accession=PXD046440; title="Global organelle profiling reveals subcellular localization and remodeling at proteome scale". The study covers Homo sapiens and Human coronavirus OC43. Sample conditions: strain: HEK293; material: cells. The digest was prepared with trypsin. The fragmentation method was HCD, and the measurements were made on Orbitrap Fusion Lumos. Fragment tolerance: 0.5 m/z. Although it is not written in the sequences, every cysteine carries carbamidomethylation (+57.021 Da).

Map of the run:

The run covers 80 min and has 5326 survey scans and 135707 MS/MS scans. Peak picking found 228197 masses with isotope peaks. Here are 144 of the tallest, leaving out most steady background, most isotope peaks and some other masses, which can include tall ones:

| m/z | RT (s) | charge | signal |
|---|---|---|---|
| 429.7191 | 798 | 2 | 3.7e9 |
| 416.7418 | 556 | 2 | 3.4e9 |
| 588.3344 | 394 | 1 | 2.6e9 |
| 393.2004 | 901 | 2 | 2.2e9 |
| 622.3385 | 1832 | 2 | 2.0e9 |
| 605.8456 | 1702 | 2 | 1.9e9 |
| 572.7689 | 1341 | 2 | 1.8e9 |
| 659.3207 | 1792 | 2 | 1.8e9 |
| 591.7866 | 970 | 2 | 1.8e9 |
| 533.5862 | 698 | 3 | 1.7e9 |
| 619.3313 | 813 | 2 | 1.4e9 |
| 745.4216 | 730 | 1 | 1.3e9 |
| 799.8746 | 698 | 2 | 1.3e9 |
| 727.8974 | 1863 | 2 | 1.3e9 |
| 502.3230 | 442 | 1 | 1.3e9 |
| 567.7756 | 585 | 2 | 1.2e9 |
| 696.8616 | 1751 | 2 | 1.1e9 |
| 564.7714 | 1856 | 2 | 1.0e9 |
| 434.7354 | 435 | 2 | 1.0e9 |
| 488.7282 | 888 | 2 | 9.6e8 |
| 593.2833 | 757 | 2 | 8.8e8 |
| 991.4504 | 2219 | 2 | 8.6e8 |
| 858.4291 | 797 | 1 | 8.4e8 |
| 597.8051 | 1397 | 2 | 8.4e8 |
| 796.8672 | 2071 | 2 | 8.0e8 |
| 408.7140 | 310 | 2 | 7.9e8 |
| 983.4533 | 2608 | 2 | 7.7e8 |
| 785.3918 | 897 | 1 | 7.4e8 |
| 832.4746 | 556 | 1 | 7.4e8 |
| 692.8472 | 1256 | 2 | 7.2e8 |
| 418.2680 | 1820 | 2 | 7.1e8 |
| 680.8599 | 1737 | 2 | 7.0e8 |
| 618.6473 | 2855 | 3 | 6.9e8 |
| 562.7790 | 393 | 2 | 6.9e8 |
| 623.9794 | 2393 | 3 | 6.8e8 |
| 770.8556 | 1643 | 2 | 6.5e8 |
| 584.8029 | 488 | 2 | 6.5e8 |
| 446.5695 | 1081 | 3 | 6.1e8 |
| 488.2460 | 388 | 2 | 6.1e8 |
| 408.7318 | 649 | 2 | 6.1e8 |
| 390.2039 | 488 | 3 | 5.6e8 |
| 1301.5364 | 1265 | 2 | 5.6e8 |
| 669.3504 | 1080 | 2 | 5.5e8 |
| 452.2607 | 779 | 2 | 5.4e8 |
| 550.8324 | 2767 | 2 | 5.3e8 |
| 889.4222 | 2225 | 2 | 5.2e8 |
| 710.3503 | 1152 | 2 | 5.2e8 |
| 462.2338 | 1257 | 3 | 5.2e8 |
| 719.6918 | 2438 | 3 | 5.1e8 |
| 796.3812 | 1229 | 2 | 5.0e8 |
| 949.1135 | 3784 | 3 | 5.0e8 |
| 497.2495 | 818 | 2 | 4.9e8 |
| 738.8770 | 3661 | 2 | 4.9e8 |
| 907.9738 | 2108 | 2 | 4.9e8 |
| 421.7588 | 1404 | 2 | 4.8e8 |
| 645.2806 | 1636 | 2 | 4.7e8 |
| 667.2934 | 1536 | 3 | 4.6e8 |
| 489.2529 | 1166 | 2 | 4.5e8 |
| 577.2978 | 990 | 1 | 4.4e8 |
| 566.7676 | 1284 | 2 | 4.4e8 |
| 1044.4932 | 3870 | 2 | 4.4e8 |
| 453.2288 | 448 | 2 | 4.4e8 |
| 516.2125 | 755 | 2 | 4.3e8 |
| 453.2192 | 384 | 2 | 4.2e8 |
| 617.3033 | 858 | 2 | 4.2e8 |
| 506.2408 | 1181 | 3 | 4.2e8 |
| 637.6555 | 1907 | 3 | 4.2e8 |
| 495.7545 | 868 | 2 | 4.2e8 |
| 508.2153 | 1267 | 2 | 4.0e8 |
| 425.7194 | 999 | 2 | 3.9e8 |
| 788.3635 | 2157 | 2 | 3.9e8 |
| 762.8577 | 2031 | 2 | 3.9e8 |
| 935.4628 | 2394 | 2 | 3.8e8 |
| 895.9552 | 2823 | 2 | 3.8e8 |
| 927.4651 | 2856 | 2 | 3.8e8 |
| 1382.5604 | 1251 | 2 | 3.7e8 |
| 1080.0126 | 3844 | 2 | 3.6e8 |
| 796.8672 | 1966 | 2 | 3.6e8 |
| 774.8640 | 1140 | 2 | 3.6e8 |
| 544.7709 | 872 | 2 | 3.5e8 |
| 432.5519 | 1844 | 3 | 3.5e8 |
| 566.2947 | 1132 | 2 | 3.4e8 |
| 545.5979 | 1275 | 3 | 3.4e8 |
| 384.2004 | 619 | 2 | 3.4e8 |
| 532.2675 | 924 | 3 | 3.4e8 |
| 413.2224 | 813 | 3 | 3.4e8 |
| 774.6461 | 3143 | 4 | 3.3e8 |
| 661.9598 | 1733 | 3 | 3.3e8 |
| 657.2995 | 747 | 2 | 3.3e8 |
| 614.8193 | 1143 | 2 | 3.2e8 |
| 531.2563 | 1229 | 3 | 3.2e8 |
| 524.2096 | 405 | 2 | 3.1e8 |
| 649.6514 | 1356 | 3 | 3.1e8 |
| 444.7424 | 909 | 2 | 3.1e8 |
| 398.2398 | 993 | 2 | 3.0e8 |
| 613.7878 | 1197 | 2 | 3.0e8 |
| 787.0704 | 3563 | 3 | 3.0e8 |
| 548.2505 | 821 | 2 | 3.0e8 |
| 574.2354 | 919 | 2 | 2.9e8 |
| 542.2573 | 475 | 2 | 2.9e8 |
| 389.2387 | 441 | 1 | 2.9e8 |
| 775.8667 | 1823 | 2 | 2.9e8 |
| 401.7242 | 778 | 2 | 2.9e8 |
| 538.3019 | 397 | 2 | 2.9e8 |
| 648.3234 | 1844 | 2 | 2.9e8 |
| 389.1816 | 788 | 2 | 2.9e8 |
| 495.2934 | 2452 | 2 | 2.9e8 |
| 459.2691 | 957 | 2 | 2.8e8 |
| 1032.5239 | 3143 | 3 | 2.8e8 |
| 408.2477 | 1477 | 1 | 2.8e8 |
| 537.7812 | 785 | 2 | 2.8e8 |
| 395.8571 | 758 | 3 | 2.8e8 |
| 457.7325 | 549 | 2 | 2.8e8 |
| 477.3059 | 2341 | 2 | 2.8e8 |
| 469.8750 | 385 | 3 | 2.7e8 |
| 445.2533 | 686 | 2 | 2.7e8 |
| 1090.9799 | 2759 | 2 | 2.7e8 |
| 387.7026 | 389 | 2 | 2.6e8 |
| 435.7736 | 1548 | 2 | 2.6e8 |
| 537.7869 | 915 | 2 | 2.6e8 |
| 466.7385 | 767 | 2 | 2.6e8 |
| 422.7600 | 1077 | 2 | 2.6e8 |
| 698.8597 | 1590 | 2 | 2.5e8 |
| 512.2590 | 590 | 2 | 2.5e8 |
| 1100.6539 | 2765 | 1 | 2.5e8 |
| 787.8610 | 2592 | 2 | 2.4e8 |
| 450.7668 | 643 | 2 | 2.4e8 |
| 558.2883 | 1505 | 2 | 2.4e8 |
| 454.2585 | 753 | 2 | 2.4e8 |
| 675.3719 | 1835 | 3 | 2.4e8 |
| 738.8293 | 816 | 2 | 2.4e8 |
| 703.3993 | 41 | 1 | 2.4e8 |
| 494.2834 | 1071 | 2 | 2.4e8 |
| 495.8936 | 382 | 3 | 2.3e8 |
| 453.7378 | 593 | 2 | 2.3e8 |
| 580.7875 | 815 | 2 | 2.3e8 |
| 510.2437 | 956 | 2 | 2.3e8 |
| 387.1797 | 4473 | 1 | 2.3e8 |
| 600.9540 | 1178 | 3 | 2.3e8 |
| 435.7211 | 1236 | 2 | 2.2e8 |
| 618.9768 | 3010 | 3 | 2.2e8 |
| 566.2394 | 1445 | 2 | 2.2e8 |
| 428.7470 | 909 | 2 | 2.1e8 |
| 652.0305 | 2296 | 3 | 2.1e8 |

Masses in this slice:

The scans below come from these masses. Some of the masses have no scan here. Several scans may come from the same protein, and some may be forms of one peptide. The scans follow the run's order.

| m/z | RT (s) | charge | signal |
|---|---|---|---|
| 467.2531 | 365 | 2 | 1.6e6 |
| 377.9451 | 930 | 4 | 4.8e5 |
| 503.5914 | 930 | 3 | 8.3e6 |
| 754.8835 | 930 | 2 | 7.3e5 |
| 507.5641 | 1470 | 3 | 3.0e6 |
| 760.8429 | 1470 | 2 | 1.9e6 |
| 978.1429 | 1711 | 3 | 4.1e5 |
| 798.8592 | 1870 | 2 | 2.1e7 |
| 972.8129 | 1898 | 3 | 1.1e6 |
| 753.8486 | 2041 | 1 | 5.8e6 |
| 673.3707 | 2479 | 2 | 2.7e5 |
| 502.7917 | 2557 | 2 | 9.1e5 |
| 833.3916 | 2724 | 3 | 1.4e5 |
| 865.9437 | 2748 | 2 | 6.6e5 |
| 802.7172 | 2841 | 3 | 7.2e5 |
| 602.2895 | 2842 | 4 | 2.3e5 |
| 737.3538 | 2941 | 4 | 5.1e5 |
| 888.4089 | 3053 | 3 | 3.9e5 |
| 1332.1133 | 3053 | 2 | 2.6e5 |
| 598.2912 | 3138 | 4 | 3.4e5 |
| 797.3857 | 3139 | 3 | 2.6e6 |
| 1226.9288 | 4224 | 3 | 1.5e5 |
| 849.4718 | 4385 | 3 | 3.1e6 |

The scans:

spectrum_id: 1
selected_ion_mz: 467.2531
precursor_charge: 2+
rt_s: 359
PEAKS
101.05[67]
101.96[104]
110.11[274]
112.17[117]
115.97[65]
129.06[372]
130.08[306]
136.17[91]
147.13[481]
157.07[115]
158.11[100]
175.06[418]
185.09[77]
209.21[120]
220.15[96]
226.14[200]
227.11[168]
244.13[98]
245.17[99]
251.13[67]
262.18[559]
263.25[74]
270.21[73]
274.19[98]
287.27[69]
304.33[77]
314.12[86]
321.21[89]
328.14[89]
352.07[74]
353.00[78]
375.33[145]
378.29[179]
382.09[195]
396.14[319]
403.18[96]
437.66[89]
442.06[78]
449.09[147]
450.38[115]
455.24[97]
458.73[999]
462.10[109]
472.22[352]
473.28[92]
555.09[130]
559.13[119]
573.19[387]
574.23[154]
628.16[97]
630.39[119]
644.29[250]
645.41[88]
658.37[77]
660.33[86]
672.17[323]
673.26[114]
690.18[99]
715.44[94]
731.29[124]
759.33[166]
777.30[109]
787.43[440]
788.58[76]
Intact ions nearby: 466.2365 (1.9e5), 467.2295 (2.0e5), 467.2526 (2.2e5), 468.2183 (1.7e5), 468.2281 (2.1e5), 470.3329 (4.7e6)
Peptide call: RLSDTVDK (65%); or RSLDSIDK (20%); or other (15%)
Different peptides fit this precursor.
Fragment ions for the leading candidate:
* 129.06 = a1
* 147.13 = y1
* 244.13 = y2-H2O
* 262.18 = y2
* 270.21 = b2
* 287.27 = b5++
* 455.24 = b4-NH3
* 458.73 = precursor-H2O++
* 462.10 = y4
* 472.22 = b4
* 473.28 = b4 13C
* 573.19 = b5
* 574.23 = b5 13C
* 777.30 = y7
* 787.43 = b7
* 788.58 = b7 13C

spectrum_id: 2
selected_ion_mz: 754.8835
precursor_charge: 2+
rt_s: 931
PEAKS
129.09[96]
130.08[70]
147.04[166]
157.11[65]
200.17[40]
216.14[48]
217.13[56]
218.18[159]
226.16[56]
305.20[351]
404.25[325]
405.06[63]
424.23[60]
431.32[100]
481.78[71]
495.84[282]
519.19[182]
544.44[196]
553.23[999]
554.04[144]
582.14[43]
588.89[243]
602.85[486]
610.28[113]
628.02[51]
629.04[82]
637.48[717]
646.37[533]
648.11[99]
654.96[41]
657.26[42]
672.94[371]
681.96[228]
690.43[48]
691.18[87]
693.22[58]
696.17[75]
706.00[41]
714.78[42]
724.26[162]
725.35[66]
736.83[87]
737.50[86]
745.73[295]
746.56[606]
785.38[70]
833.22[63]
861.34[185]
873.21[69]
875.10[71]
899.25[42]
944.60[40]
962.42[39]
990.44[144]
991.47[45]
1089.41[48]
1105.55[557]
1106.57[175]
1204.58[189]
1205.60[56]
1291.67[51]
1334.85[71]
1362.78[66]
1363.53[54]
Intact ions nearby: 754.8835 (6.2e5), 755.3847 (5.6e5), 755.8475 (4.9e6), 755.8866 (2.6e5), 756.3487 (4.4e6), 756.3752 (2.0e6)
Peptide call: RGPLWNHEDVSAK (99%)
Fragment ions:
* 129.09 = a1 or y1-H2O
* 147.04 = y1
* 200.17 = y2-H2O
* 218.18 = y2
* 305.20 = y3
* 404.25 = y4
* 405.06 = y4 13C
* 424.23 = b4
* 431.32 = b7++
* 495.84 = b8++
* 519.19 = y5
* 553.23 = b9++
* 602.85 = b10++
* 610.28 = b5
* 646.37 = b11++
* 648.11 = y6 or y11++
* 672.94 = b12-H2O++
* 681.96 = b12++
* 724.26 = b6
* 725.35 = b6 13C
* 745.73 = precursor-H2O++
* 785.38 = y7
* 861.34 = b7
* 899.25 = y8
* 962.42 = a8
* 990.44 = b8
* 991.47 = b8 13C
* 1105.55 = b9
* 1106.57 = b9 13C
* 1204.58 = b10
* 1205.60 = b10 13C
* 1291.67 = b11

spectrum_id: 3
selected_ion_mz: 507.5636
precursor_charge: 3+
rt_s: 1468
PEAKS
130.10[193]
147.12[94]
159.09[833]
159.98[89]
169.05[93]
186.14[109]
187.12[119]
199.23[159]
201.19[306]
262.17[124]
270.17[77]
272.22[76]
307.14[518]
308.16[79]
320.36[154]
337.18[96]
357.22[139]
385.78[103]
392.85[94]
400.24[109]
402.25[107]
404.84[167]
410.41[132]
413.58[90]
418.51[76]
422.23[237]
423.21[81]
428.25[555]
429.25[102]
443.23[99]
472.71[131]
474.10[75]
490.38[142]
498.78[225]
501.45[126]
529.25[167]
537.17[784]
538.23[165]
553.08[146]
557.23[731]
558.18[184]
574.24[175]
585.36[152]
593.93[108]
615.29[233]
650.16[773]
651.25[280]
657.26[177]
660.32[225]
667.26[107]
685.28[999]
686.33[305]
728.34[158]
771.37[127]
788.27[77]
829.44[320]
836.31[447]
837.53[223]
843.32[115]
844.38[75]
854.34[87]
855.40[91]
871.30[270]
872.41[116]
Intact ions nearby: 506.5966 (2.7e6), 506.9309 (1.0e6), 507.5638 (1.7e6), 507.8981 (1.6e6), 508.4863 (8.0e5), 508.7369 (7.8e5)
Peptide call: REAAEQWLDDCK (99%)
Fragment ions:
* 130.10 = y1-NH3
* 147.12 = y1
* 159.09 = W immonium
* 270.17 = b5-H2O++
* 307.14 = y2
* 357.22 = b3
* 400.24 = a4
* 418.51 = y6++
* 422.23 = y3
* 423.21 = y3 13C
* 428.25 = b4
* 429.25 = b4 13C
* 529.25 = a5
* 537.17 = y4
* 538.23 = y4 13C
* 557.23 = b5
* 558.18 = b5 13C
* 650.16 = y5
* 651.25 = y5 13C
* 667.26 = b6-H2O
* 685.28 = b6
* 686.33 = b6 13C
* 836.31 = y6
* 871.30 = b7
* 872.41 = b7 13C

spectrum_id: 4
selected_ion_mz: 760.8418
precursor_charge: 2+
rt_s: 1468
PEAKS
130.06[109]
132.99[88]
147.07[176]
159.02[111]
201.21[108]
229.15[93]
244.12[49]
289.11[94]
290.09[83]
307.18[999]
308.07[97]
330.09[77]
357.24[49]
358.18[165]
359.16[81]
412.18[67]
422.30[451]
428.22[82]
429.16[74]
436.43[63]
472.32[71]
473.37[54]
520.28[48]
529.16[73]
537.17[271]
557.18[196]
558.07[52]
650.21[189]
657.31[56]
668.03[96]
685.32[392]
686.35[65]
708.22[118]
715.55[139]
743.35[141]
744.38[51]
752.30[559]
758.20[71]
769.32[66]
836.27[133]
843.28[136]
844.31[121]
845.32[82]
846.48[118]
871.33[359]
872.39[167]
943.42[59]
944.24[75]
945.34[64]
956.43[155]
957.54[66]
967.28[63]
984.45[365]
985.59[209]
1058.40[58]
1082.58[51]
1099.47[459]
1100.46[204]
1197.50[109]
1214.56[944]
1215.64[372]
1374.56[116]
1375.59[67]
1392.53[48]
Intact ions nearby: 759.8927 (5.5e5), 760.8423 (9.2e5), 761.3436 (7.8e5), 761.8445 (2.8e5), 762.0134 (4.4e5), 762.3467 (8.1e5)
The same neutral mass as scan 3, in a different charge state and at about the same time. The peaks in common include that scan's b6, b7, y1, y2, y3, y4, y5 and y6.
Peptide call: REAAEQWLDDCK (99%)
Fragment ions:
* 130.06 = y1-NH3
* 147.07 = y1
* 159.02 = W immonium
* 289.11 = y2-H2O
* 307.18 = y2
* 357.24 = b3
* 422.30 = y3
* 428.22 = b4
* 529.16 = a5
* 537.17 = y4
* 557.18 = b5
* 558.07 = b5 13C
* 650.21 = y5
* 657.31 = a6
* 685.32 = b6
* 686.35 = b6 13C
* 836.27 = y6
* 871.33 = b7
* 872.39 = b7 13C
* 956.43 = a8
* 967.28 = b8-NH3
* 984.45 = b8
* 985.59 = b8 13C
* 1082.58 = b9-NH3
* 1099.47 = b9
* 1100.46 = b9 13C
* 1197.50 = b10-NH3
* 1214.56 = b10
* 1215.64 = b10 13C
* 1374.56 = b11
* 1375.59 = b11 13C

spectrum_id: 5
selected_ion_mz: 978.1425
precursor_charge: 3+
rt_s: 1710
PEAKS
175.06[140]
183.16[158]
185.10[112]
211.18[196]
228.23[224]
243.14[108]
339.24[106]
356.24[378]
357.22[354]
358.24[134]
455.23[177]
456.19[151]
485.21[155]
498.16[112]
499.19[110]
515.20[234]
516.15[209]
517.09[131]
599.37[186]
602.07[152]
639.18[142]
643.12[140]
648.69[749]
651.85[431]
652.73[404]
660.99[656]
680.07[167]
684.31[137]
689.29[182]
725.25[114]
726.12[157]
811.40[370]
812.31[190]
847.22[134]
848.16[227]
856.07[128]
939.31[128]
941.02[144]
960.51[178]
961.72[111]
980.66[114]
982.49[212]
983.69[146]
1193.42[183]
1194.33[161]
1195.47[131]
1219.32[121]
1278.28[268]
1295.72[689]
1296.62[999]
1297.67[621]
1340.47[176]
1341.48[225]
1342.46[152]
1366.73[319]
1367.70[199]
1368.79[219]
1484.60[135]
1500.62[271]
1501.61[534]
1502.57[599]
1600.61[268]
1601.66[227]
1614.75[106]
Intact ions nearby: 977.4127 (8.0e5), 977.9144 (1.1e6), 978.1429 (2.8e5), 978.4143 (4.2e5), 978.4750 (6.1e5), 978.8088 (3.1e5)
Peptide call: IPSVTSGTTSSSNTM[Oxidation]VAPTDGNPDNKPIK (90%)
Fragment ions:
* 183.16 = a2
* 211.18 = b2
* 243.14 = y2-NH3 or y4++
* 339.24 = y3-H2O
* 357.22 = y3
* 485.21 = y4
* 498.16 = b5
* 599.37 = y5
* 639.18 = y18+++
* 651.85 = b14-H2O++
* 660.99 = b14++
* 811.40 = y7
* 812.31 = y7 13C
* 982.49 = y9
* 983.69 = y9 13C
* 1295.72 = y12
* 1366.73 = y13
* 1367.70 = y13 13C

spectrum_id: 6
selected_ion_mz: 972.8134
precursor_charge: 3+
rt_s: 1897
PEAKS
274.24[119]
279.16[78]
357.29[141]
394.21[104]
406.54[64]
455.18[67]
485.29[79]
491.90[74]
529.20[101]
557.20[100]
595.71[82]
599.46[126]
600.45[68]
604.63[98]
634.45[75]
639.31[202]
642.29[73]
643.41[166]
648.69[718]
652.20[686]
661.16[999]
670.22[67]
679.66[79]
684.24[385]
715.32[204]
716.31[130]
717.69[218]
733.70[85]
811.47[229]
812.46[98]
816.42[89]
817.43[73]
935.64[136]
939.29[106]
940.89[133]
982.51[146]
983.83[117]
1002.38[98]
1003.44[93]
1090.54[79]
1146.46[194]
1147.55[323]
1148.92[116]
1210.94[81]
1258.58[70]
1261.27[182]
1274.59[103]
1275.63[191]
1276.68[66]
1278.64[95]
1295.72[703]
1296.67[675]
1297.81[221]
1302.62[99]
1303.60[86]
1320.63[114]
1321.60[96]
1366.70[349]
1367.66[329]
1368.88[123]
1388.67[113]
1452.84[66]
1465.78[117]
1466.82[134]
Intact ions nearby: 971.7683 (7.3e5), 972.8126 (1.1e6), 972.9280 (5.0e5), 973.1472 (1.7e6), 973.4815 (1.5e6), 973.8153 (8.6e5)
Compared with scan 5, this peptide measures about 15.99 Da lighter. Recurring here: that scan's b14++, y3, y4, y5, y7, y9, y12 and y13.
Peptide call: IPSVTSGTTSSSNTMVAPTDGNPDNKPIK (90%)
Fragment ions:
* 357.29 = y3
* 406.54 = y7++
* 485.29 = y4
* 491.90 = y9++
* 599.46 = y5
* 604.63 = y17+++
* 642.29 = b7
* 648.69 = y12++
* 661.16 = b14++
* 684.24 = y13++
* 733.70 = y14++
* 811.47 = y7
* 812.46 = y7 13C
* 816.42 = a9
* 982.51 = y9
* 1278.64 = y12-NH3
* 1295.72 = y12
* 1296.67 = y12 13C
* 1302.62 = b14-H2O
* 1303.60 = b14-H2O 13C
* 1320.63 = b14
* 1321.60 = b14 13C
* 1366.70 = y13
* 1367.66 = y13 13C
* 1465.78 = y14

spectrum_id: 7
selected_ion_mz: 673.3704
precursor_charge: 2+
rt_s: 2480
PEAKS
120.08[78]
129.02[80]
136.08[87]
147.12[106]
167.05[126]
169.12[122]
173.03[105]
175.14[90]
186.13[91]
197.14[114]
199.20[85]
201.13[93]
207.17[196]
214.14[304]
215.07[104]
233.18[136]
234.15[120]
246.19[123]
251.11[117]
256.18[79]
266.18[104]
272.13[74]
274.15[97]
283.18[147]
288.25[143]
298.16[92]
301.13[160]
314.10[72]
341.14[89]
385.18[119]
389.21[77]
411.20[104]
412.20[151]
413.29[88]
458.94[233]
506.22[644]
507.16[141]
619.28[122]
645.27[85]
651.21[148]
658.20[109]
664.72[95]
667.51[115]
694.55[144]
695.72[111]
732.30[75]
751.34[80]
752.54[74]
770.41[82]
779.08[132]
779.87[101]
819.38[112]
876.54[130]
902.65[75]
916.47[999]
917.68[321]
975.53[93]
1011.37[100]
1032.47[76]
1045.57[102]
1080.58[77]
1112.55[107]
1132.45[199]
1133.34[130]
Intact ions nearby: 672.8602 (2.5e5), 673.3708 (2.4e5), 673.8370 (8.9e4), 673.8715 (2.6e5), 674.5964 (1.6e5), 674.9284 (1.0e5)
Peptide call: VNSEPSLLPYVK (99%)
Fragment ions:
* 129.02 = y1-H2O
* 136.08 = Y immonium
* 147.12 = y1
* 186.13 = a2
* 214.14 = b2
* 246.19 = y2
* 301.13 = b3
* 412.20 = b4-H2O
* 458.94 = y8++
* 506.22 = y4
* 507.16 = y4 13C
* 619.28 = y5
* 732.30 = y6
* 819.38 = y7
* 916.47 = y8
* 1045.57 = y9
* 1132.45 = y10
* 1133.34 = y10 13C

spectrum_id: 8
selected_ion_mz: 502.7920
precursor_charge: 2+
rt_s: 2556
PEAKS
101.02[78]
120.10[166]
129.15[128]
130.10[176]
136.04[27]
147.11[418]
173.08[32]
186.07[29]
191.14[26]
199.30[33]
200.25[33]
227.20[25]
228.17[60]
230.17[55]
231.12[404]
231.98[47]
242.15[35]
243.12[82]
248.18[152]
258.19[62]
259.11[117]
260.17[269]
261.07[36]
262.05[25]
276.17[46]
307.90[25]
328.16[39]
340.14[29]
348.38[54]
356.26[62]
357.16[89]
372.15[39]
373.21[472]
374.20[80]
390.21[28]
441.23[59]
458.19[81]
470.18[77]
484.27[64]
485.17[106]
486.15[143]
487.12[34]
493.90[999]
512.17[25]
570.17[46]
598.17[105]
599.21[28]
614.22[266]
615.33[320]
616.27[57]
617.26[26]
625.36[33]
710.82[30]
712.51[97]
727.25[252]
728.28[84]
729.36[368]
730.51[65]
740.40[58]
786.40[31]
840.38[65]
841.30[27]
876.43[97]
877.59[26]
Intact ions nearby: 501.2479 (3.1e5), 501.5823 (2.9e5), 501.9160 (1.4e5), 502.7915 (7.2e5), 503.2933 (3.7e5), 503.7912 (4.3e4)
Peptide call: QFNLEIIK (99%)
Fragment ions:
* 101.02 = a1
* 120.10 = F immonium
* 130.10 = y1-NH3
* 147.11 = y1
* 242.15 = y2-H2O
* 243.12 = y2-NH3
* 248.18 = a2
* 258.19 = b2-H2O
* 259.11 = b2-NH3
* 260.17 = y2
* 276.17 = b2
* 372.15 = b3-H2O
* 373.21 = y3
* 374.20 = y3 13C
* 390.21 = b3
* 484.27 = y4-H2O
* 485.17 = b4-H2O
* 486.15 = b4-NH3
* 487.12 = b4-NH3 13C
* 493.90 = precursor-H2O++
* 614.22 = b5-H2O
* 615.33 = y5
* 616.27 = y5 13C
* 727.25 = b6-H2O
* 729.36 = y6
* 730.51 = y6 13C
* 840.38 = b7-H2O
* 876.43 = y7
* 877.59 = y7 13C

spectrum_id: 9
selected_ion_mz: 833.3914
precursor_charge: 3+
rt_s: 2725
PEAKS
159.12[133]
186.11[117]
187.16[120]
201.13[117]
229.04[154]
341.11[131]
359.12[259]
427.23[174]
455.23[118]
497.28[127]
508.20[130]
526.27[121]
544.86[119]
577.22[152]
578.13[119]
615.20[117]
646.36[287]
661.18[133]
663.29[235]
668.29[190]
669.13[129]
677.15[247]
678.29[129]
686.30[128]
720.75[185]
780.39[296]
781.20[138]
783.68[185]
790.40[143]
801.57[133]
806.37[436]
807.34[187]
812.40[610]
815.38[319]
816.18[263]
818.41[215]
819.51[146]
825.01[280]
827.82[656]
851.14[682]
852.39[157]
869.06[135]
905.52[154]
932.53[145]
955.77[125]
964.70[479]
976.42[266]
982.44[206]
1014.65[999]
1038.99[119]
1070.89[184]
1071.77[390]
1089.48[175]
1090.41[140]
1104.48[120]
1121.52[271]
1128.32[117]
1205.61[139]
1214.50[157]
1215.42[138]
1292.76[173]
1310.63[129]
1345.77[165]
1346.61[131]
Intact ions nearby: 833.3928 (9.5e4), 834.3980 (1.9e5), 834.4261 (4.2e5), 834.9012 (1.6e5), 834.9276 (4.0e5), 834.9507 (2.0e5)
Peptide call: CPTLVNLAHM[Oxidation]MSLYSTHTYSR (90%); or CPTLVNLAHMM[Oxidation]SLYSTHTYSR (5%)
Too few site-determining ions to place the modification firmly.
Fragment ions for the leading candidate:
* 341.11 = b3-H2O
* 359.12 = b3
* 508.20 = y4-H2O or y8++
* 526.27 = y4
* 577.22 = b10++
* 646.36 = y5-NH3
* 663.29 = y5
* 668.29 = b6-NH3
* 686.30 = b12++
* 780.39 = b7-H2O or y20+++
* 806.37 = y13-H2O++
* 815.38 = y13++
* 827.82 = precursor-H2O+++
* 851.14 = y14++ or y7
* 852.39 = b8-NH3
* 964.70 = y16++
* 1070.89 = y18++
* 1121.52 = y19++
* 1214.50 = y10
* 1215.42 = y10 13C
* 1345.77 = y11
* 1346.61 = y11 13C

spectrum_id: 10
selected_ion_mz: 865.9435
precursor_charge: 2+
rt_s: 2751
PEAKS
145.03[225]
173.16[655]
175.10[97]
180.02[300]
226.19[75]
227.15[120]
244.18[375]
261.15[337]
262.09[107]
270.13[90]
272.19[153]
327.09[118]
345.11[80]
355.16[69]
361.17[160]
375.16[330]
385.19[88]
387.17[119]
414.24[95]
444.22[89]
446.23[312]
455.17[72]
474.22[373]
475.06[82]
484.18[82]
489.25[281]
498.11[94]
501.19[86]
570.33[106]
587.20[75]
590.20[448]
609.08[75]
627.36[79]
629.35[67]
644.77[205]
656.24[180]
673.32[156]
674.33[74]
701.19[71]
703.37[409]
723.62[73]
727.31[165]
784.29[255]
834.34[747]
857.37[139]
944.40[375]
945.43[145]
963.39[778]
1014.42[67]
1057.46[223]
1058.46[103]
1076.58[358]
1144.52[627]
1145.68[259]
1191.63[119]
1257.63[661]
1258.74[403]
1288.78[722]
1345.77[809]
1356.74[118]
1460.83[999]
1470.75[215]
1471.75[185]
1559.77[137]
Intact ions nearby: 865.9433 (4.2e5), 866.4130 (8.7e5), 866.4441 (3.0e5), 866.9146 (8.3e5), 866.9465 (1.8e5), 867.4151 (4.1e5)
Peptide call: LM[Oxidation]NVLSLCGPESGLPK (99%)
Fragment ions:
* 226.19 = y2-H2O
* 227.15 = y2-NH3
* 244.18 = y2
* 261.15 = b2
* 375.16 = b3
* 414.24 = y4
* 446.23 = a4
* 474.22 = b4
* 475.06 = b4 13C
* 484.18 = y5-NH3
* 501.19 = y5
* 570.33 = b5-NH3
* 587.20 = b5
* 629.35 = y12++
* 656.24 = b6-H2O
* 674.33 = b6
* 727.31 = y7
* 784.29 = y8
* 944.40 = y9
* 945.43 = y9 13C
* 1057.46 = y10
* 1058.46 = y10 13C
* 1144.52 = y11
* 1145.68 = y11 13C
* 1257.63 = y12
* 1258.74 = y12 13C
* 1356.74 = y13
* 1470.75 = y14
* 1471.75 = y14 13C

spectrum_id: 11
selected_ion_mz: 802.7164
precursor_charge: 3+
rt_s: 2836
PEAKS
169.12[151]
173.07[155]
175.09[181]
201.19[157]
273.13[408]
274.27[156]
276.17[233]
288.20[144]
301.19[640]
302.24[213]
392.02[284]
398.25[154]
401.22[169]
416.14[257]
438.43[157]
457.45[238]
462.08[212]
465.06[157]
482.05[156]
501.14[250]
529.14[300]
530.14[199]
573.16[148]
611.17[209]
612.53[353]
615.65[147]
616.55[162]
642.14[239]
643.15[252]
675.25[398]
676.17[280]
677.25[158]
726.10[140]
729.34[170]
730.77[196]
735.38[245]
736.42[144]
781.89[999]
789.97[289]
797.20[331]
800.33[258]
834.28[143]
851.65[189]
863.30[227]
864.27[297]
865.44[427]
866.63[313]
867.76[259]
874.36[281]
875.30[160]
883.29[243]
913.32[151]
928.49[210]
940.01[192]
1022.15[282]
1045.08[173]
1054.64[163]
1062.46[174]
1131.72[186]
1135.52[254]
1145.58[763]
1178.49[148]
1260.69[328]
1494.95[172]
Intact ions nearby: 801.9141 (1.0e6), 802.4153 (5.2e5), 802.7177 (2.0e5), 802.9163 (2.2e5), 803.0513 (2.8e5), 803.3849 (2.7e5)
Peptide call: HYDLLSALSQTSYHDPIM[Oxidation]GNK (99%)
Fragment ions:
* 273.13 = a2
* 301.19 = b2
* 416.14 = b3
* 457.45 = b8++
* 465.06 = y4
* 501.14 = a4 or b9++
* 529.14 = b4
* 615.65 = b11++
* 642.14 = b5 or b17-H2O+++
* 675.25 = y6
* 729.34 = b6
* 800.33 = b7
* 883.29 = y16++
* 913.32 = b8
* 1045.08 = b18++
* 1135.52 = y20++

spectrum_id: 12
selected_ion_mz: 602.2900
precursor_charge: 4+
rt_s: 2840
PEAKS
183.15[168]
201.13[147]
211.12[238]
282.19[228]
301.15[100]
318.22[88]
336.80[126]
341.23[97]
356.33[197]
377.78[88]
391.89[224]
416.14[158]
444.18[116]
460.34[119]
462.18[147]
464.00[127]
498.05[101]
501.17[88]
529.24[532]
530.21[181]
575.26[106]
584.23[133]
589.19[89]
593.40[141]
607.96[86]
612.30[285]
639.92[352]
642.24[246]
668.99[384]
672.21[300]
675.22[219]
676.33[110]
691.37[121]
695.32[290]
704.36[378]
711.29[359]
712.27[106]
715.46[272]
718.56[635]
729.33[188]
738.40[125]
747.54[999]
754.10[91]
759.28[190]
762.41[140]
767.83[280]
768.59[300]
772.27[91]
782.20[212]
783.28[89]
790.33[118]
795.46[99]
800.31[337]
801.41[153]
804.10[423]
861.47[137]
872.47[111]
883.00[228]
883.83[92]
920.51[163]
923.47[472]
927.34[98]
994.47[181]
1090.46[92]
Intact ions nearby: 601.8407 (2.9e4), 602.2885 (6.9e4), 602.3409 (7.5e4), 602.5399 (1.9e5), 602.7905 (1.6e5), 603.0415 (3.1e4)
Same neutral mass as scan 11, in a different charge state and at about the same time. The peaks in common include scan 11's b2, b3, b4, b6, b7, y6 and y16++.
Peptide call: HYDLLSALSQTSYHDPIM[Oxidation]GNK (99%)
Fragment ions:
* 301.15 = b2
* 318.22 = y3
* 416.14 = b3
* 501.17 = a4 or b9++
* 529.24 = b4
* 530.21 = b4 13C
* 589.19 = y10++ or y16+++
* 639.92 = y11++
* 642.24 = b5
* 675.22 = y6
* 676.33 = y6 13C
* 711.29 = b6-H2O
* 712.27 = b6-H2O 13C
* 729.33 = b6
* 747.54 = y13++
* 772.27 = y7-H2O or a7
* 790.33 = y7
* 800.31 = b7
* 801.41 = b7 13C
* 804.10 = y14++
* 883.00 = y16++
* 927.34 = y8
* 1090.46 = y9

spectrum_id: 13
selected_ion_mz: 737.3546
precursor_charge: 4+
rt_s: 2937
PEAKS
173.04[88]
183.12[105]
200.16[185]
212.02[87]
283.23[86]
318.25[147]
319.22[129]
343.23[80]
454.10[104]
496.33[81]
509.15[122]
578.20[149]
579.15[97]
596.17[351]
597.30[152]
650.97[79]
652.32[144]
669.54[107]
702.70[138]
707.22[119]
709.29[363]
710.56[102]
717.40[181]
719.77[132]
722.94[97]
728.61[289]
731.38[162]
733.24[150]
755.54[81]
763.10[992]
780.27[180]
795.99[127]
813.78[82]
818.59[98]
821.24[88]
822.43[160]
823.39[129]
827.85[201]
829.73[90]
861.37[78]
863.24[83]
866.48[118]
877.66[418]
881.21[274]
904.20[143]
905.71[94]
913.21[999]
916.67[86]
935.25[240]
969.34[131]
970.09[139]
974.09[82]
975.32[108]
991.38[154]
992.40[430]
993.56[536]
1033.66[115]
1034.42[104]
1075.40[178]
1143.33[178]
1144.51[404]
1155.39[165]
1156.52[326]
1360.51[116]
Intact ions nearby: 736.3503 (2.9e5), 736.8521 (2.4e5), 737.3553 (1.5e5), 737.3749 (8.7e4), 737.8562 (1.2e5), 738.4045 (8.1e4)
Peptide call: [Gln->pyro-Glu]-QSSSEGIHLEHHLSEVALQTALSCSSR (99%)
Fragment ions:
* 509.15 = y4
* 578.20 = y5-H2O
* 596.17 = y5
* 597.30 = y5 13C
* 709.29 = y6
* 719.77 = b13++
* 763.10 = b14++
* 780.27 = y7
* 827.85 = b15++
* 863.24 = y8-H2O
* 877.66 = b16++
* 881.21 = y8
* 913.21 = b17++
* 969.34 = b18++
* 991.38 = y9-H2O
* 992.40 = y9-NH3
* 1033.66 = b19++

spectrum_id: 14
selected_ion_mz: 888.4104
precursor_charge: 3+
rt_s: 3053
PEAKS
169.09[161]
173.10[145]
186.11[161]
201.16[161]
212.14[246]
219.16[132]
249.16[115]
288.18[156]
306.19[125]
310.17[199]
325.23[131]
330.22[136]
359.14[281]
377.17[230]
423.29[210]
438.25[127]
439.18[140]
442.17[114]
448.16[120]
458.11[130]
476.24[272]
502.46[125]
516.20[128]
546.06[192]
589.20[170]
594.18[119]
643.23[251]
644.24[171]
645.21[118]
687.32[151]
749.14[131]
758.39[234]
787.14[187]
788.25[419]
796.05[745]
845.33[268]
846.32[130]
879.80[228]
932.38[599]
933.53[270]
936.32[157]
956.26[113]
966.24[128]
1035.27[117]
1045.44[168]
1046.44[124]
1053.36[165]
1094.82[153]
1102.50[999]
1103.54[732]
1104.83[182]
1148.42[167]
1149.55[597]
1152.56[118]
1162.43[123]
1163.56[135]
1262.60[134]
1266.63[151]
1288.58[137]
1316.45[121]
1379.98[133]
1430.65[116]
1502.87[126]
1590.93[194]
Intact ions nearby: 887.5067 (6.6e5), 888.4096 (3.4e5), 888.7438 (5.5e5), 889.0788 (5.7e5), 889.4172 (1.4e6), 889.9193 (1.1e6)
Peptide call: AM[Oxidation]SAVLCCGPVADNVGLSSDGYLYK (99%)
Fragment ions:
* 212.14 = y3++
* 219.16 = b2
* 306.19 = b3
* 310.17 = y2
* 359.14 = b4-H2O
* 377.17 = b4
* 423.29 = y3
* 448.16 = a5
* 458.11 = b5-H2O
* 476.24 = b5
* 589.20 = b6
* 643.23 = y5
* 749.14 = b7
* 758.39 = y6
* 845.33 = y7
* 846.32 = y7 13C
* 932.38 = y8
* 933.53 = y8 13C
* 966.24 = b9
* 1045.44 = y9
* 1046.44 = y9 13C
* 1094.82 = y20++
* 1102.50 = y10
* 1103.54 = y10 13C
* 1162.43 = b11
* 1430.65 = y13

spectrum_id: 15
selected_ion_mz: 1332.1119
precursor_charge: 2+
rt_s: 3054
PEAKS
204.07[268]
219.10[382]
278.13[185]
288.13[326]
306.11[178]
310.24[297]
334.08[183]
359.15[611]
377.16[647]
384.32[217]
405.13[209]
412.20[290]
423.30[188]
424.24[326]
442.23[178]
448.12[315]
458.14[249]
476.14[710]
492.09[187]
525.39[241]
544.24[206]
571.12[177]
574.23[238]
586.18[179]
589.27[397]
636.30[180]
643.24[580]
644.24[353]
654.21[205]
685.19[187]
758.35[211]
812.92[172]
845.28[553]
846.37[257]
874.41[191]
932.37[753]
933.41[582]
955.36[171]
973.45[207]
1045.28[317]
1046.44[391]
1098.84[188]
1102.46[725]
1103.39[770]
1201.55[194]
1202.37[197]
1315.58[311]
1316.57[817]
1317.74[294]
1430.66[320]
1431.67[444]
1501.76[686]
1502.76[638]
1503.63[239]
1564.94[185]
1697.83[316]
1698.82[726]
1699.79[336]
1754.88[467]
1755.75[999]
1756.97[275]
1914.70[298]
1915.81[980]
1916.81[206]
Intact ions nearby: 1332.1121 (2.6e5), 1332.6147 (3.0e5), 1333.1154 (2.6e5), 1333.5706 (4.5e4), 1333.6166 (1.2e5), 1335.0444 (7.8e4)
Same neutral mass as scan 14, in a different charge state and at about the same time. Recurring here: that scan's y2, y3, y5, y6, y7, y8, y10 and y13.
Peptide call: AM[Oxidation]SAVLCCGPVADNVGLSSDGYLYK (99%)
Fragment ions:
* 219.10 = b2
* 278.13 = a3
* 288.13 = b3-H2O
* 306.11 = b3
* 310.24 = y2
* 359.15 = b4-H2O
* 377.16 = b4
* 405.13 = y3-H2O
* 423.30 = y3
* 458.14 = b5-H2O
* 476.14 = b5
* 571.12 = b6-H2O
* 586.18 = y4
* 589.27 = b6
* 643.24 = y5
* 758.35 = y6
* 845.28 = y7
* 846.37 = y7 13C
* 932.37 = y8
* 1102.46 = y10
* 1201.55 = y11
* 1315.58 = y12
* 1430.66 = y13
* 1501.76 = y14
* 1502.76 = y14 13C
* 1697.83 = y16
* 1754.88 = y17

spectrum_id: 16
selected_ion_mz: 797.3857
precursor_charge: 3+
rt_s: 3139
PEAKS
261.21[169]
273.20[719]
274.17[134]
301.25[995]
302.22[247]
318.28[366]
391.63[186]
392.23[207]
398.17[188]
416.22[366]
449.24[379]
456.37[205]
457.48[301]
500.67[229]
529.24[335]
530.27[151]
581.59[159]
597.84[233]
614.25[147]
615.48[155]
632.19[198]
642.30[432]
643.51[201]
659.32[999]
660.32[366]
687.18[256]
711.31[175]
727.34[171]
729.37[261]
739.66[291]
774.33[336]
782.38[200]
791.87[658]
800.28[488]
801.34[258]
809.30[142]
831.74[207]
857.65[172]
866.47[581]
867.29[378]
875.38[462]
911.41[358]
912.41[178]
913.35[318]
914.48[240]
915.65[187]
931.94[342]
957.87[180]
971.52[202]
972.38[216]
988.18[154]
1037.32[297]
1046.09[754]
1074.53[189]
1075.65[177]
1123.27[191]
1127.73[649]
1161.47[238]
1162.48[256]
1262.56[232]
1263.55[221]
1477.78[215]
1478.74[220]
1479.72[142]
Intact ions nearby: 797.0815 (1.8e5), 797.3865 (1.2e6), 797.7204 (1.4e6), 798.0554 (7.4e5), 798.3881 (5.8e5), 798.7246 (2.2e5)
Compared with scan 11, this peptide measures about 15.99 Da lighter. Shared peaks include scan 11's b2, b3, b4, b6, b8, b8++ and b11++. Moved by the same mass, divided by the ion's charge: scan 11's y4 to 449.24, y6 to 659.32, y16++ to 875.38.
Peptide call: HYDLLSALSQTSYHDPIMGNK (99%)
Fragment ions:
* 261.21 = y2
* 273.20 = a2
* 301.25 = b2
* 318.28 = y3
* 398.17 = b3-H2O
* 416.22 = b3
* 449.24 = y4
* 456.37 = y8++
* 457.48 = b8++
* 500.67 = b9++
* 529.24 = b4
* 530.27 = b4 13C
* 581.59 = y10++
* 615.48 = b11++
* 632.19 = y11++
* 642.30 = b5
* 659.32 = y6
* 660.32 = y6 13C
* 711.31 = b6-H2O
* 729.37 = b6
* 739.66 = y13++
* 774.33 = y7
* 782.38 = b7-H2O
* 809.30 = b14++
* 831.74 = y15++
* 866.47 = b15++
* 875.38 = y16++
* 911.41 = y8
* 912.41 = y8 13C
* 913.35 = b8
* 931.94 = y17++
* 971.52 = b17++
* 988.18 = y18++
* 1074.53 = y9
* 1161.47 = y10
* 1262.56 = y11
* 1263.55 = y11 13C
* 1477.78 = y13
* 1478.74 = y13 13C

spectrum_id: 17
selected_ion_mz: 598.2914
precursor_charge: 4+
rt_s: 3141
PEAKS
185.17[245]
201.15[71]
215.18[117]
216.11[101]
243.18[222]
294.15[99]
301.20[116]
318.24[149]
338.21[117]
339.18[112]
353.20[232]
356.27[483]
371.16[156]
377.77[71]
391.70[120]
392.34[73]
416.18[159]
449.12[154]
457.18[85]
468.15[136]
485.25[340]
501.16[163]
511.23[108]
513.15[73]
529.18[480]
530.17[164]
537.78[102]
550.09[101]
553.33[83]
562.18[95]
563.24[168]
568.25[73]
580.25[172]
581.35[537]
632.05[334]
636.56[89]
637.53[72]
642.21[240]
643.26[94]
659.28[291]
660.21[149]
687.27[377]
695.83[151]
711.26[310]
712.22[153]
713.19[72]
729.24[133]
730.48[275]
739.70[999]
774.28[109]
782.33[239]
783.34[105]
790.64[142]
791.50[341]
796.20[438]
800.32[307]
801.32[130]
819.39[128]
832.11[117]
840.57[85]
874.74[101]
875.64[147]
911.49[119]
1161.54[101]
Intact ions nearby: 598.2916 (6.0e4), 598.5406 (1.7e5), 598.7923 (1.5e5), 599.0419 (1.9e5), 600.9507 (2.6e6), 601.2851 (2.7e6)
The same neutral mass as scan 16, at another charge and at about the same time. Recurring here: that scan's y4, y6, y7, y8, y10, y10++, y11++ and y13++.
Peptide call: HYDLLSALSQTSYHDPIMGNK (99%)
Fragment ions:
* 318.24 = y3
* 416.18 = b3
* 449.12 = y4
* 457.18 = b8++
* 501.16 = a4 or b9++
* 511.23 = b4-H2O
* 529.18 = b4
* 530.17 = b4 13C
* 537.78 = y9++
* 562.18 = y5
* 581.35 = y10++
* 632.05 = y11++
* 659.28 = y6
* 660.21 = y6 13C
* 695.83 = y12++
* 729.24 = b6
* 739.70 = y13++
* 774.28 = y7
* 782.33 = b7-H2O
* 783.34 = b7-H2O 13C
* 796.20 = y14++
* 800.32 = b7
* 801.32 = b7 13C
* 874.74 = y16++
* 911.49 = y8
* 1161.54 = y10

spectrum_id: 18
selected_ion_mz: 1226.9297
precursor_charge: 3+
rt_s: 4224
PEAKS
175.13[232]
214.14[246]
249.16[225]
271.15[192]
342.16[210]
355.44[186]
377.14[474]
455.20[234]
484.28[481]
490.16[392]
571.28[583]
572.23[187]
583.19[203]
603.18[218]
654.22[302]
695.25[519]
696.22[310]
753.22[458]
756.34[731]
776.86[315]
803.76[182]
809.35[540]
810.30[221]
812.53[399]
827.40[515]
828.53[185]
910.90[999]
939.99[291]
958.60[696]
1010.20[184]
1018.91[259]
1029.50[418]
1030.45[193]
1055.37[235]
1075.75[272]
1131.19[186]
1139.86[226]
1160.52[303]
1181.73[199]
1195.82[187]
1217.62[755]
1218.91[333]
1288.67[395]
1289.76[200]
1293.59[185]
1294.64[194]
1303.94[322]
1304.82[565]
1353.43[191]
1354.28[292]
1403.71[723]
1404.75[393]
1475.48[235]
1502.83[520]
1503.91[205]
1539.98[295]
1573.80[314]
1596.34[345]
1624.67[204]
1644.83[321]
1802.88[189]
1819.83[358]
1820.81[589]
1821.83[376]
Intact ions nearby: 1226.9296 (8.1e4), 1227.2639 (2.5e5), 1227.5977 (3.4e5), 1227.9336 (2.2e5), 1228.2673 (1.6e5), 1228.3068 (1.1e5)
Peptide call: TM[Oxidation]QLLEELVSELQLTDPVSSGVTHMDNPPYYR (99%)
Fragment ions:
* 175.13 = y1
* 249.16 = b2
* 377.14 = b3
* 490.16 = b4
* 603.18 = b5
* 695.25 = y5
* 696.22 = y5 13C
* 809.35 = y6
* 810.30 = y6 13C
* 812.53 = y14++
* 910.90 = y16++
* 1018.91 = y18++
* 1055.37 = y8
* 1160.52 = b10
* 1195.82 = y21++
* 1293.59 = y10
* 1294.64 = y23-H2O++
* 1353.43 = y24++
* 1819.83 = y16

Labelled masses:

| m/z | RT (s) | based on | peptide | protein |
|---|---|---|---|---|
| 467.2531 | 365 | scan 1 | RLSDTVDK (uncertain) | - |
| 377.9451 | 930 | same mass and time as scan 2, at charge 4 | RGPLWNHEDVSAK | FRYL |
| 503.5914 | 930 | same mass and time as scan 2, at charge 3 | RGPLWNHEDVSAK | FRYL |
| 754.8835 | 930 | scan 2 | RGPLWNHEDVSAK | FRYL |
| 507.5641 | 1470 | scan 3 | REAAEQWLDDCK | FRYL |
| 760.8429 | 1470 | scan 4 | REAAEQWLDDCK | FRYL |
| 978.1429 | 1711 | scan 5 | IPSVTSGTTSSSNTM[Oxidation]VAPTDGNPDNKPIK | FRYL |
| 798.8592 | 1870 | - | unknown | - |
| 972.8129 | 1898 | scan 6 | IPSVTSGTTSSSNTMVAPTDGNPDNKPIK | FRYL |
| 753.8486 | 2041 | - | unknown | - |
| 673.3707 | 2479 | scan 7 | VNSEPSLLPYVK | FRYL |
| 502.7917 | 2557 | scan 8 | QFNLEIIK | FRYL |
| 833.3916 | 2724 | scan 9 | CPTLVNLAHM[Oxidation]MSLYSTHTYSR (site uncertain) | FRYL |
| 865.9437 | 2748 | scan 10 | LM[Oxidation]NVLSLCGPESGLPK | FRYL |
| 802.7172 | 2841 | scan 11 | HYDLLSALSQTSYHDPIM[Oxidation]GNK | FRYL |
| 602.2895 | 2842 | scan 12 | HYDLLSALSQTSYHDPIM[Oxidation]GNK | FRYL |
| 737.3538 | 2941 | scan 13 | [Gln->pyro-Glu]-QSSSEGIHLEHHLSEVALQTALSCSSR | FRYL |
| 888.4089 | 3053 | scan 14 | AM[Oxidation]SAVLCCGPVADNVGLSSDGYLYK | FRYL |
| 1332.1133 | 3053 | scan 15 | AM[Oxidation]SAVLCCGPVADNVGLSSDGYLYK | FRYL |
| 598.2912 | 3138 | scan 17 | HYDLLSALSQTSYHDPIMGNK | FRYL |
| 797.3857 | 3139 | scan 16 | HYDLLSALSQTSYHDPIMGNK | FRYL |
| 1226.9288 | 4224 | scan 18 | TM[Oxidation]QLLEELVSELQLTDPVSSGVTHMDNPPYYR | FRYL |
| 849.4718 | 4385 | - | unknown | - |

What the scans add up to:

- Scans 2, 3, 4, 5, 6, 7, 8, 9, 10, 11, 12, 13, 14, 15, 16, 17 and 18: 11 peptides of Protein furry homolog-like (FRYL, O94915). These scans cover residues 1111-1135, 1413-1424, 1435-1466, 1473-1501, 1762-1774, 1797-1823, 1887-1907, 2138-2158, 2221-2228, 2362-2377 and 2793-2804 of its 3013 residues.